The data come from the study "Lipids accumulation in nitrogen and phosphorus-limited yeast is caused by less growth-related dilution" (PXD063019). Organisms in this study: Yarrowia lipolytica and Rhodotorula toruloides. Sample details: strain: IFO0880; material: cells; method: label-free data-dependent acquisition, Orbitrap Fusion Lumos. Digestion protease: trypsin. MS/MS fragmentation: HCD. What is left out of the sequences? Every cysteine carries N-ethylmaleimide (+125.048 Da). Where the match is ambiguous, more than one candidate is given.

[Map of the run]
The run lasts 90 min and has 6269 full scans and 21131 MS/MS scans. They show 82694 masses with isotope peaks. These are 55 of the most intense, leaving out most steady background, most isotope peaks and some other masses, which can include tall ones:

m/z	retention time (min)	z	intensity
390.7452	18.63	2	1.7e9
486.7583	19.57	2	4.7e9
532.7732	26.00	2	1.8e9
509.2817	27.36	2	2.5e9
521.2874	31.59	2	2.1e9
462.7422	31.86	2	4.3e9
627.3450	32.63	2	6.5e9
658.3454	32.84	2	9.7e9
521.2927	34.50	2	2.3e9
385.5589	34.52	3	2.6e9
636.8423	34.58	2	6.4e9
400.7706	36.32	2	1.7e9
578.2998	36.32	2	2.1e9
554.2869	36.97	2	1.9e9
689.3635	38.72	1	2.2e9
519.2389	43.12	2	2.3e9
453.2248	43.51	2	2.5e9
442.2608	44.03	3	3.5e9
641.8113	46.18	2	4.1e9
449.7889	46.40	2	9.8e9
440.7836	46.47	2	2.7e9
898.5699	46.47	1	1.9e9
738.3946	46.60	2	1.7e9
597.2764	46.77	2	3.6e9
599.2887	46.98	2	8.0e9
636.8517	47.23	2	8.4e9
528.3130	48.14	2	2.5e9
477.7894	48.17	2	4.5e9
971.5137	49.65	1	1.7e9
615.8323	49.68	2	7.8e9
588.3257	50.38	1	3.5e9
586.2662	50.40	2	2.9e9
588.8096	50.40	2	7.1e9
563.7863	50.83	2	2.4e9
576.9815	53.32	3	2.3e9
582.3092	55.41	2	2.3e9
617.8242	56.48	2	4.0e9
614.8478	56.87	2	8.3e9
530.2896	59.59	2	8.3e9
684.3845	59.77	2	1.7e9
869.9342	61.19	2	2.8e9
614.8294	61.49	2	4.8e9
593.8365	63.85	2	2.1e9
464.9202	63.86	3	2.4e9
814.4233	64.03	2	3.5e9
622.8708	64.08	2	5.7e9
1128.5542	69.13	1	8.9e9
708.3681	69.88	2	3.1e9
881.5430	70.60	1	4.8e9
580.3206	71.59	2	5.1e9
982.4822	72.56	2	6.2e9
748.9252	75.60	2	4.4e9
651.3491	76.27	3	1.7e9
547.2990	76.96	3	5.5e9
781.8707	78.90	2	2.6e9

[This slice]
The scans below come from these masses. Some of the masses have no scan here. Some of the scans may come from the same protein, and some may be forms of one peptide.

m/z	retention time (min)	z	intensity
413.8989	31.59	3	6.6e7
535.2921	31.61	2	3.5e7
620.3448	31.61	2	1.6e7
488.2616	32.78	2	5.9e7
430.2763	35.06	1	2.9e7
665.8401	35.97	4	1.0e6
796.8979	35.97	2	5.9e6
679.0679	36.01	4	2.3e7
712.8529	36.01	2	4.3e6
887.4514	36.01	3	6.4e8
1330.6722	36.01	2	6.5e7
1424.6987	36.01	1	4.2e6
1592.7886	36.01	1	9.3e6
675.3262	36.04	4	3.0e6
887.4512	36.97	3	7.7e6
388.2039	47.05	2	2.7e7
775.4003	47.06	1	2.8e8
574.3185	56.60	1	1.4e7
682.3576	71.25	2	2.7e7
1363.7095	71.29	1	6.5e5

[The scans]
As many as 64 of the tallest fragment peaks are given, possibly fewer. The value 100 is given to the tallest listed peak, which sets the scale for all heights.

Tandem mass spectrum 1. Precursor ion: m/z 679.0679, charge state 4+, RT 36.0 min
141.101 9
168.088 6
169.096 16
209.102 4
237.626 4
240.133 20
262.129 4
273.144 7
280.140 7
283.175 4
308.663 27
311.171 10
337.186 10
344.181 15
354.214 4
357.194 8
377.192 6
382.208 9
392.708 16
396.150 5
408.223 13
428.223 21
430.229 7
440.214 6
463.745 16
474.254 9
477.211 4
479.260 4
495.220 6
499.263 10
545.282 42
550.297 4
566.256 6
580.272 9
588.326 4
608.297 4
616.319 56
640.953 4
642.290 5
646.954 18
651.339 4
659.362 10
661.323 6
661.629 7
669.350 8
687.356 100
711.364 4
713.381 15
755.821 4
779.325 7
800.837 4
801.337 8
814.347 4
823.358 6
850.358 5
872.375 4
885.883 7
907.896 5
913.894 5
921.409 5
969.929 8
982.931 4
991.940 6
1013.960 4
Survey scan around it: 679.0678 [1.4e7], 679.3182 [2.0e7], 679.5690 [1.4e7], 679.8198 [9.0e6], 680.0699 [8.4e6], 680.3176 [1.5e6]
Proposed sequence: HAAPPAAAPAAAAPAPQQEGTAPAAPTEK with an iron(III) ion in place of three protons (+52.911 Da); the site is not settled, tentative
Annotation: internal-AP-CO at 141.101; internal-AP at 169.096; b2 at 209.102; b5²⁺ at 237.626; internal-AAP at 240.133; b3-H2O at 262.129; b6²⁺ at 273.144; b3 at 280.140; b7²⁺ at 308.663; internal-PAAA at 311.171; internal-AAPP at 337.186; b8²⁺ at 344.181; y7²⁺ at 357.194; b4 at 377.192; internal-PAAAA at 382.208; b9²⁺ at 392.708; internal-PPAAA at 408.223; b10²⁺ at 428.223; b11²⁺ at 463.745; internal-PAAAPA at 479.260; b12²⁺ at 499.263; b6 at 545.282; a7 at 588.326; b7 at 616.319; a8 at 659.362; b8-H2O at 669.350; b8 at 687.356; y7 at 713.381; y16-H2O²⁺ at 814.347; y16²⁺ at 823.358; y17-NH3²⁺ at 850.358; y18-NH3²⁺ at 885.883; b22-H2O²⁺ at 991.940; y21²⁺ at 1013.960

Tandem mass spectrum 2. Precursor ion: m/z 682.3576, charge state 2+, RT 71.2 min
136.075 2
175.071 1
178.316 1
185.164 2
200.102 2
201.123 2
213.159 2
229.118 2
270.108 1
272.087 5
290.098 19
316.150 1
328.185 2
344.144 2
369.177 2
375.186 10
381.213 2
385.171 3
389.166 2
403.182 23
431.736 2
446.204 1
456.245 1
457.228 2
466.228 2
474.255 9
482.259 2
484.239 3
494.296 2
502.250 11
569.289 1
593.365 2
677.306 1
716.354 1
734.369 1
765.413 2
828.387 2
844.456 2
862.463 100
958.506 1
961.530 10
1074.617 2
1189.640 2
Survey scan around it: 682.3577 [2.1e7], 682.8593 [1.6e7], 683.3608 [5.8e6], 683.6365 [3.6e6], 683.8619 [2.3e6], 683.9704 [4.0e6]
Proposed sequence: SSDLVPGDVISFK, firm
Annotation: b2 at 175.071; internal-LV-CO at 185.164; internal-IS at 201.123; internal-LV at 213.159; internal-DL at 229.118; internal-PGD at 270.108; b3-H2O at 272.087; b3 at 290.098; internal-SDL at 316.150; internal-DLV at 328.185; internal-VPGD at 369.177; a4 at 375.186; y3 at 381.213; b4-H2O at 385.171; b4 at 403.182; y8²⁺ at 431.736; a5 at 474.255; internal-PGDVI at 482.259; b5-H2O at 484.239; y4 at 494.296; b5 at 502.250; internal-PGDVIS at 569.289; y5 at 593.365; y7 at 765.413; y8-H2O at 844.456; y8 at 862.463; y9 at 961.530; y10 at 1074.617; y11 at 1189.640

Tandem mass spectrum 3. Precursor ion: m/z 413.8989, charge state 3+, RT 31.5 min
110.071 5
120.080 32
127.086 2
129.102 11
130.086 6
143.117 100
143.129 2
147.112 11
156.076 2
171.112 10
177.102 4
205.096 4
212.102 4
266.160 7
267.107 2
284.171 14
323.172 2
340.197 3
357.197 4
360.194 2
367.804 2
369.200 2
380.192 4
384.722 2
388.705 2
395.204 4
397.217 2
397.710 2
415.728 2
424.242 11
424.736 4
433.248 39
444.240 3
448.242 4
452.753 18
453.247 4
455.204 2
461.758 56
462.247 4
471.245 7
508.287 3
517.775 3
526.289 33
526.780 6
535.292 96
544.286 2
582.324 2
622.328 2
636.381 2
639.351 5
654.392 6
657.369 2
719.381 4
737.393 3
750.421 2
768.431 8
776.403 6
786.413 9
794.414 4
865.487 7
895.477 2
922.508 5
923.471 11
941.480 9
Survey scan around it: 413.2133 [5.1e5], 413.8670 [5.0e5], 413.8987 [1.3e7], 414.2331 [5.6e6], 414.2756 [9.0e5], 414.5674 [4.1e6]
Proposed sequence: GIFGPNKLEHK, firm
Annotation: imm(H) at 110.071; imm(F) at 120.080; y1-H2O at 129.102; y1-NH3 at 130.086; a2 at 143.117; y1 at 147.112; b2 at 171.112; internal-FG-CO at 177.102; internal-FG at 205.096; internal-PN at 212.102; y2-H2O at 266.160; internal-EH at 267.107; y2 at 284.171; internal-PNK at 340.197; y9³⁺ at 357.197; internal-LEH at 380.192; y6²⁺ at 384.722; y3-H2O at 395.204; internal-GPNK at 397.217; y7-H2O²⁺ at 424.242; y7-NH3²⁺ at 424.736; y7²⁺ at 433.248; y8-H2O²⁺ at 452.753; y8-NH3²⁺ at 453.247; y8²⁺ at 461.758; y4-H2O at 508.287; y9-NH3²⁺ at 526.780; y9²⁺ at 535.292; internal-PNKLE at 582.324; y5-H2O at 636.381; y5 at 654.392; internal-PNKLEH at 719.381; y6-H2O at 750.421; y6 at 768.431; y7 at 865.487; y8 at 922.508

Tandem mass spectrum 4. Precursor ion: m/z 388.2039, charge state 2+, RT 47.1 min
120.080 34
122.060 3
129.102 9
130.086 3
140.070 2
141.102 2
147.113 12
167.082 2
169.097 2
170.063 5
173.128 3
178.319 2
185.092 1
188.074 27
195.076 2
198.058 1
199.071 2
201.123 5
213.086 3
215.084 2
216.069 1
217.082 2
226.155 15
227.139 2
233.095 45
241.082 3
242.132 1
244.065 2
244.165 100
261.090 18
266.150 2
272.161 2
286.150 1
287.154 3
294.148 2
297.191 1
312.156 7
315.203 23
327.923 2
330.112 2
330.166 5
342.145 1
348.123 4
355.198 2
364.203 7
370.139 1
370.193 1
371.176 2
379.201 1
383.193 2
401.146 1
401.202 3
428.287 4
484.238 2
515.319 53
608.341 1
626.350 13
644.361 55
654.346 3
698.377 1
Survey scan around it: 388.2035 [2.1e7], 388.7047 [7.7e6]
Proposed sequence: MESLAPK, firm
Annotation: y1-H2O at 129.102; y1-NH3 at 130.086; internal-AP-CO at 141.102; y1 at 147.113; internal-AP at 169.097; internal-SL-CO at 173.128; internal-ES-H2O at 199.071; internal-SL at 201.123; internal-ES at 217.082; y2-H2O at 226.155; y2-NH3 at 227.139; a2 at 233.095; y2 at 244.165; b2 at 261.090; internal-SLA at 272.161; y3-H2O at 297.191; internal-ESL-H2O at 312.156; y3 at 315.203; b3-H2O at 330.112; internal-ESL at 330.166; b3 at 348.123; p-H2O²⁺ at 379.201; internal-ESLA at 401.202; y4 at 428.287; y5 at 515.319; y6-H2O at 626.350; y6 at 644.361

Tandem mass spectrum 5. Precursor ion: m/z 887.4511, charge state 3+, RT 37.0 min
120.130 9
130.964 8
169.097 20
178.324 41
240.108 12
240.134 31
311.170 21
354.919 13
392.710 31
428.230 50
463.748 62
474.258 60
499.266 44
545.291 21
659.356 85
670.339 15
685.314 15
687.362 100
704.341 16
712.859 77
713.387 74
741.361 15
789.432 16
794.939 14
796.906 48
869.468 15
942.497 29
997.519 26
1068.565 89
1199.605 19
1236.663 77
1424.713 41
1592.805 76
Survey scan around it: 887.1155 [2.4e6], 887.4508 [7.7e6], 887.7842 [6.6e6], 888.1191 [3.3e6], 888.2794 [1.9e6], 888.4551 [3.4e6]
Proposed sequence: HAAPPAAAPAAAAPAPQQEGTAPAAPTEK, good
Annotation: internal-AP at 169.097; internal-AAP at 240.134; b9²⁺ at 392.710; b10²⁺ at 428.230; b11²⁺ at 463.748; y4 at 474.258; b12²⁺ at 499.266; b6 at 545.291; b8 at 687.362; y14-NH3²⁺ at 704.341; y14²⁺ at 712.859; y7 at 713.387; y16²⁺ at 796.906; y10 at 942.497; b12 at 997.519; b13 at 1068.565; y12 at 1199.605; b15 at 1236.663; y14 at 1424.713; y16 at 1592.805

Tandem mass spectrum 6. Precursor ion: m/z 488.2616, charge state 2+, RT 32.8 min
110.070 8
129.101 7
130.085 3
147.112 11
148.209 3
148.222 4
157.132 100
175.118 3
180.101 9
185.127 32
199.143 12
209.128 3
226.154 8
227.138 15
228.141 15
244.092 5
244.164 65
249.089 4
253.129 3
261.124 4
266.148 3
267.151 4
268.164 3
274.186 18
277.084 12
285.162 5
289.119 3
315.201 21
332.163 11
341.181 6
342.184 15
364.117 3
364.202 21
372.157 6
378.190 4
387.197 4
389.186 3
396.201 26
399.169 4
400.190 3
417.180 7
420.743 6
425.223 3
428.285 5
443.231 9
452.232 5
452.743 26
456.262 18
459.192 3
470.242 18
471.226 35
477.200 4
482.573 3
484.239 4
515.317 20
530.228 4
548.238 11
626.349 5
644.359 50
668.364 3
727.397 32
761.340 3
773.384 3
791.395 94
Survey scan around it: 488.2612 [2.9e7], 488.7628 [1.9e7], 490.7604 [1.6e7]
Against scan 4, this peptide measures about 200.12 Da heavier. Shared peaks include scan 4's y1, y2, y3, y4, y5 and y6. Moved by the same mass: scan 4's b3 to 548.238 (b5 here).
Proposed sequence: ALM(ox)ESLAPK, firm
Annotation: y1-H2O at 129.101; y1-NH3 at 130.085; y1 at 147.112; a2 at 157.132; b2 at 185.127; y2-H2O at 226.154; y2-NH3 at 227.138; y2 at 244.164; internal-M(ox)E-CO at 249.089; internal-LM(ox) at 261.124; b3-CH4SO at 268.164; internal-M(ox)E at 277.084; y3 at 315.201; b3 at 332.163; internal-M(ox)ES at 364.117; y7-CH4SO²⁺ at 364.202; y7-H2O²⁺ at 387.197; y7²⁺ at 396.201; y8-CH4SO²⁺ at 420.743; y4 at 428.285; y8²⁺ at 452.743; p-CH4SO²⁺ at 456.262; internal-LM(ox)ES at 477.200; b5-CH4SO at 484.239; y5 at 515.317; b5-H2O at 530.228; b5 at 548.238; y6-H2O at 626.349; y6 at 644.359; y7-CH4SO at 727.397; y7-H2O at 773.384; y7 at 791.395

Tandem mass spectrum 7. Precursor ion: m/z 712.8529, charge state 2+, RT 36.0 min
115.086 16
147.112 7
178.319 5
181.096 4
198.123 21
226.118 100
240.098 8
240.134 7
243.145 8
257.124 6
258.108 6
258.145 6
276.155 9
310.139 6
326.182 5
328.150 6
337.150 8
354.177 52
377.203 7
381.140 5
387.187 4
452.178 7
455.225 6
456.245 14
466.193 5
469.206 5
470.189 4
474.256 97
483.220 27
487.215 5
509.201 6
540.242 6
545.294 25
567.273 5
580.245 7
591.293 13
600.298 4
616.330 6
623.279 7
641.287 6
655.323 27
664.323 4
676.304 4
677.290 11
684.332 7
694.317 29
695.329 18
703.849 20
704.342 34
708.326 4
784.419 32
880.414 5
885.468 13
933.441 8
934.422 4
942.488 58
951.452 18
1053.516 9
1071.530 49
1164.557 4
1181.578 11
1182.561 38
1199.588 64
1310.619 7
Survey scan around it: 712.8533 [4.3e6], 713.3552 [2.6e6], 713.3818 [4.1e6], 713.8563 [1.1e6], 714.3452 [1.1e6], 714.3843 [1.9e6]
Against scan 5, this peptide measures about 1235.64 Da lighter. Shared peaks include scan 5's y4, y10 and y12.
Proposed sequence: PQQEGTAPAAPTEK, firm
Annotation: y1 at 147.112; a2 at 198.123; b2 at 226.118; internal-QE-H2O at 240.098; internal-APA at 240.134; internal-QQ at 257.124; internal-QE at 258.108; y2-H2O at 258.145; y2 at 276.155; internal-PTE-H2O at 310.139; a3 at 326.182; internal-PTE at 328.150; b3-NH3 at 337.150; b3 at 354.177; y3 at 377.203; a4 at 455.225; y4-H2O at 456.245; b4-NH3 at 466.193; y4 at 474.256; b4 at 483.220; b5 at 540.242; y5 at 545.294; internal-PAAPTE at 567.273; y12-H2O²⁺ at 591.293; y12²⁺ at 600.298; y6 at 616.330; b6-H2O at 623.279; b6 at 641.287; y13-H2O²⁺ at 655.323; y13²⁺ at 664.323; b7-H2O at 694.317; p-H2O²⁺ at 703.849; p-NH3²⁺ at 704.342; y8 at 784.419; b9 at 880.414; y9 at 885.468; b10-H2O at 933.441; b10-NH3 at 934.422; y10 at 942.488; b10 at 951.452; y11-H2O at 1053.516; y11 at 1071.530; y12-H2O at 1181.578; y12-NH3 at 1182.561; y12 at 1199.588; y13-NH3 at 1310.619

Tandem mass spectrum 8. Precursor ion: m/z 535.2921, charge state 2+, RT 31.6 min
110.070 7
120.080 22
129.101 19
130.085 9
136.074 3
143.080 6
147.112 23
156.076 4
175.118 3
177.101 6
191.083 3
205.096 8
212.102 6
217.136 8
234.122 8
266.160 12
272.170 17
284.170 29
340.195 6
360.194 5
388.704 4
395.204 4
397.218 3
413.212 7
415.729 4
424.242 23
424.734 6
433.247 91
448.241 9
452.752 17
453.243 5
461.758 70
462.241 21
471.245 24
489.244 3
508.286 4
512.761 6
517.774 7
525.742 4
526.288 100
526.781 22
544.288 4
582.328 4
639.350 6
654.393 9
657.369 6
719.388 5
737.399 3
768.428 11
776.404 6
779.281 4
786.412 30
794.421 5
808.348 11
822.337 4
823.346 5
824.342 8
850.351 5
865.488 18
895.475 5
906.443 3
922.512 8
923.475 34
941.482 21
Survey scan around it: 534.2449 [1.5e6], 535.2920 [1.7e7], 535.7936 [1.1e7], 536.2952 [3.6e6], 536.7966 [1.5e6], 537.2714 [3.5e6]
Against scan 3, the neutral mass is about 170.11 Da lighter. The two peak together, so the shorter may have broken off the longer in the ion source. The peaks in common include that scan's y1, y2, y5, y6, y7, y7²⁺, y8 and y8²⁺.
Proposed sequence: FGPNKLEHK, firm
Annotation: imm(H) at 110.070; imm(F) at 120.080; y1-H2O at 129.101; y1-NH3 at 130.085; y1 at 147.112; a2 at 177.101; b2 at 205.096; internal-PN at 212.102; y2-H2O at 266.160; y2 at 284.170; internal-PNK at 340.195; y3-H2O at 395.204; internal-GPNK at 397.218; y3 at 413.212; y7-H2O²⁺ at 424.242; y7-NH3²⁺ at 424.734; y7²⁺ at 433.247; y8-H2O²⁺ at 452.752; b8-H2O²⁺ at 453.243; y8²⁺ at 461.758; b8²⁺ at 462.241; y4-H2O at 508.286; y4 at 526.288; p-NH3²⁺ at 526.781; b5 at 544.288; b6-H2O at 639.350; y5 at 654.393; b6 at 657.369; y6 at 768.428; b7 at 786.412; y7 at 865.488; a8 at 895.475; b8-NH3 at 906.443; y8 at 922.512; b8 at 923.475

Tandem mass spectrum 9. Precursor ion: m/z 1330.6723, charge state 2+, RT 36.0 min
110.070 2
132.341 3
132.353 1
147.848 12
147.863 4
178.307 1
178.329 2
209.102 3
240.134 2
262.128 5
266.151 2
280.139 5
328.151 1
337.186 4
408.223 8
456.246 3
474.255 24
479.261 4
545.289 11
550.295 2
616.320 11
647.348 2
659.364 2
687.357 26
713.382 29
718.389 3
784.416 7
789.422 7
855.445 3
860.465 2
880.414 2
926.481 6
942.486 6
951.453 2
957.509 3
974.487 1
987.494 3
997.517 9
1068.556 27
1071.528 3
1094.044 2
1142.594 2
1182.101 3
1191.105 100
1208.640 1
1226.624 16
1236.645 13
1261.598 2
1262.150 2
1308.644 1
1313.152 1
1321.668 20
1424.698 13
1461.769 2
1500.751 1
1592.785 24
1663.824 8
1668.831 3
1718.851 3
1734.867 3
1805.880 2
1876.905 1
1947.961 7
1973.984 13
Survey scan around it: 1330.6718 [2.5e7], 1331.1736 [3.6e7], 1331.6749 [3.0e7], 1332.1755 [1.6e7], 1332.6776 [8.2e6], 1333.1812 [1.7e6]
Same neutral mass as scan 5, at another charge. Shared peaks include that scan's b8, b12, b13, b15, y7, y10, y14 and y16.
Proposed sequence: HAAPPAAAPAAAAPAPQQEGTAPAAPTEK, firm
Annotation: imm(H) at 110.070; b2 at 209.102; internal-AAP at 240.134; b3-H2O at 262.128; internal-APP at 266.151; b3 at 280.139; internal-PTE at 328.151; internal-AAPP at 337.186; internal-PPAAA at 408.223; y4-H2O at 456.246; internal-PAAAPA at 479.261; b6 at 545.289; b7 at 616.320; a8 at 659.364; b8 at 687.357; y7 at 713.382; b9 at 784.416; b10 at 855.445; b11 at 926.481; y10 at 942.486; b22²⁺ at 974.487; y21²⁺ at 987.494; b12 at 997.517; b13 at 1068.556; y11 at 1071.528; b25²⁺ at 1094.044; y26-H2O²⁺ at 1182.101; y26²⁺ at 1191.105; y27²⁺ at 1226.624; b15 at 1236.645; y28²⁺ at 1262.150; p-H2O²⁺ at 1321.668; y14 at 1424.698; b17 at 1461.769; y16 at 1592.785; y17 at 1663.824; b19 at 1718.851; y18 at 1734.867; y19 at 1805.880; b21 at 1876.905; b22 at 1947.961; y21 at 1973.984

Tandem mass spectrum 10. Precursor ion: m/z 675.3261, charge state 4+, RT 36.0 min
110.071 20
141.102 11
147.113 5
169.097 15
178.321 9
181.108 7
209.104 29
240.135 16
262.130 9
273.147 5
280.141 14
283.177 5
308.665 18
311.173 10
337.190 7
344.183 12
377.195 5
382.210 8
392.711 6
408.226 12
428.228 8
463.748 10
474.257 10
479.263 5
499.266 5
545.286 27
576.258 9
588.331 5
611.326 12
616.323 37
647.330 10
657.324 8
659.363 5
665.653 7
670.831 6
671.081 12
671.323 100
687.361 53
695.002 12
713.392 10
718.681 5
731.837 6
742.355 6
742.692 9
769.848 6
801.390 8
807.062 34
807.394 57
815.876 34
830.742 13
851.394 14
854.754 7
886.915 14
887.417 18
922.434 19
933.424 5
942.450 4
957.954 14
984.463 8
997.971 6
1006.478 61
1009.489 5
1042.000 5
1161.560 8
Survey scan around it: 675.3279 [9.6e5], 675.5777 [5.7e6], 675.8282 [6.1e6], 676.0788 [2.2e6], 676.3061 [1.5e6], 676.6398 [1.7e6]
Compared with scan 5, the neutral mass is about 37.94 Da heavier. Shared peaks include that scan's b6, b8, b9²⁺, b10²⁺, b11²⁺, b12²⁺, y4 and y7. Moved by the same mass, divided by the ion's charge: scan 5's y14²⁺ to 731.837, y16²⁺ to 815.876.
Proposed sequence: HAAPPAAAPAAAAPAPQQEGTAPAAPTEK with a calcium ion in place of two protons (+37.947 Da) (unlocalised), good
Annotation: imm(H) at 110.071; internal-AP-CO at 141.102; y1 at 147.113; internal-AP at 169.097; a2 at 181.108; b2 at 209.104; internal-AAP at 240.135; b3-H2O at 262.130; b6²⁺ at 273.147; b3 at 280.141; b7²⁺ at 308.665; internal-PAAA at 311.173; internal-AAPP at 337.190; b8²⁺ at 344.183; b4 at 377.195; internal-PAAAA at 382.210; b9²⁺ at 392.711; internal-PPAAA at 408.226; b10²⁺ at 428.228; b11²⁺ at 463.748; y4 at 474.257; internal-PAAAPA at 479.263; b12²⁺ at 499.266; b6 at 545.286; a7 at 588.331; b7 at 616.323; a8 at 659.363; p-H2O⁴⁺ at 670.831; p-NH3⁴⁺ at 671.081; b8 at 687.361; y7 at 713.392; y14²⁺ at 731.837; y16²⁺ at 815.876; y17²⁺ at 851.394; y18²⁺ at 886.915; y18²⁺ isotope at 887.417; y19²⁺ at 922.434; b21²⁺ at 957.954; b22-H2O²⁺ at 984.463; y21-NH3²⁺ at 997.971; y21²⁺ at 1006.478; b23²⁺ at 1042.000; b26²⁺ at 1161.560

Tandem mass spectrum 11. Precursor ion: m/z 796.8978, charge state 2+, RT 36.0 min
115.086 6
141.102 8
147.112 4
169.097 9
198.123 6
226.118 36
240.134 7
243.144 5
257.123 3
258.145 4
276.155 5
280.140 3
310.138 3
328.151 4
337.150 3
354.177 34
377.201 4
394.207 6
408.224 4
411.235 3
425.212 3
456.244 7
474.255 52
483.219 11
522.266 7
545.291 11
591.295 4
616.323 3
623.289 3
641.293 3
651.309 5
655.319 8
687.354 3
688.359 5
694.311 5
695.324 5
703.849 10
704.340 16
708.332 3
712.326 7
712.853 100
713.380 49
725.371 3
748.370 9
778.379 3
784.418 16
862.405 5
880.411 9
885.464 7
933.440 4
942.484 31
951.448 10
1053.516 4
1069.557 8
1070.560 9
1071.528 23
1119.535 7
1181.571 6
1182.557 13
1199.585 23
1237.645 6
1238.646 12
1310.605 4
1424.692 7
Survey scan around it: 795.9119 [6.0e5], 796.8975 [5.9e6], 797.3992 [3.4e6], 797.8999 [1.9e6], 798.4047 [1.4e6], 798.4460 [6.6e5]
Relative to scan 7, this peptide measures about 168.09 Da heavier. The two peak together, so the shorter may have broken off the longer in the ion source. Shared peaks include scan 7's y4, y5, y6, y8, y9, y10, y11 and y12. Shifted by that mass: scan 7's b2 to 394.207 (b4 here), b3 to 522.266 (b5 here), b4 to 651.309 (b6 here), b5 to 708.332 (b7 here), b10 to 1119.535 (b12 here).
Proposed sequence: PAPQQEGTAPAAPTEK, firm
Annotation: a2 at 141.102; y1 at 147.112; b2 at 169.097; internal-PQ-CO at 198.123; internal-PQ at 226.118; internal-APA at 240.134; internal-QQ at 257.123; y2-H2O at 258.145; y2 at 276.155; internal-PTE-H2O at 310.138; internal-PTE at 328.151; internal-PQQ at 354.177; y3 at 377.201; b4 at 394.207; internal-APQQ at 425.212; y4-H2O at 456.244; y4 at 474.255; internal-PQQE at 483.219; b5 at 522.266; y5 at 545.291; y12-H2O²⁺ at 591.295; y6 at 616.323; b6 at 651.309; y13-H2O²⁺ at 655.319; y14-H2O²⁺ at 703.849; y14-NH3²⁺ at 704.340; b7 at 708.332; y14²⁺ at 712.853; y7 at 713.380; y15²⁺ at 748.370; y8 at 784.418; b9-H2O at 862.405; b9 at 880.411; y9 at 885.464; y10 at 942.484; y11-H2O at 1053.516; y11 at 1071.528; b12 at 1119.535; y12-H2O at 1181.571; y12-NH3 at 1182.557; y12 at 1199.585; y13-NH3 at 1310.605; y14 at 1424.692

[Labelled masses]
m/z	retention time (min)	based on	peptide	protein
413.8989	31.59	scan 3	GIFGPNKLEHK	Plasma membrane ATPase (A0A0K3C9M6)
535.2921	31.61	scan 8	FGPNKLEHK	Plasma membrane ATPase (A0A0K3C9M6)
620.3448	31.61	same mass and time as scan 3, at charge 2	GIFGPNKLEHK	Plasma membrane ATPase (A0A0K3C9M6)
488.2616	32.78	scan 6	ALM(ox)ESLAPK	Plasma membrane ATPase (A0A0K3C9M6)
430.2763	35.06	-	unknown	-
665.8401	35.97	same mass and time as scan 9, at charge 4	HAAPPAAAPAAAAPAPQQEGTAPAAPTEK	Plasma membrane ATPase (A0A0K3C9M6)
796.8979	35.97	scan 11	PAPQQEGTAPAAPTEK	Plasma membrane ATPase (A0A0K3C9M6)
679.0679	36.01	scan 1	HAAPPAAAPAAAAPAPQQEGTAPAAPTEK, carrying an iron(III) ion in place of three protons (+52.911 Da) at an undetermined site (only a guess)	Plasma membrane ATPase (A0A0K3C9M6), if the peptide is right
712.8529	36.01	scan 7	PQQEGTAPAAPTEK	Plasma membrane ATPase (A0A0K3C9M6)
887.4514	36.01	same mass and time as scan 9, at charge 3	HAAPPAAAPAAAAPAPQQEGTAPAAPTEK	Plasma membrane ATPase (A0A0K3C9M6)
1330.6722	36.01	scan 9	HAAPPAAAPAAAAPAPQQEGTAPAAPTEK	Plasma membrane ATPase (A0A0K3C9M6)
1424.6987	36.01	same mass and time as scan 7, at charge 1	PQQEGTAPAAPTEK	Plasma membrane ATPase (A0A0K3C9M6)
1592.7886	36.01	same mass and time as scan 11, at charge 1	PAPQQEGTAPAAPTEK	Plasma membrane ATPase (A0A0K3C9M6)
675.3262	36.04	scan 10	HAAPPAAAPAAAAPAPQQEGTAPAAPTEK, carrying a calcium ion in place of two protons (+37.947 Da) at an undetermined site	Plasma membrane ATPase (A0A0K3C9M6)
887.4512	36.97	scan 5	HAAPPAAAPAAAAPAPQQEGTAPAAPTEK	Plasma membrane ATPase (A0A0K3C9M6)
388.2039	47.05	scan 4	MESLAPK	Plasma membrane ATPase (A0A0K3C9M6)
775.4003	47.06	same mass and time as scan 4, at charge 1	MESLAPK	Plasma membrane ATPase (A0A0K3C9M6)
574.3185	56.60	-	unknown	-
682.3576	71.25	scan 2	SSDLVPGDVISFK	Plasma membrane ATPase (A0A0K3C9M6)
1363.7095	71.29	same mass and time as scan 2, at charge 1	SSDLVPGDVISFK	Plasma membrane ATPase (A0A0K3C9M6)

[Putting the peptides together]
- Scans 2, 3, 4, 5, 6, 7, 8, 9, 10 and 11: 8 peptides of Plasma membrane ATPase (FGENESH: predicted gene_4.96, A0A0K3C9M6). These scans cover residues 21-49, 118-128, 198-206 and 220-232 of its 1001 residues. Scan 1 may belong here too.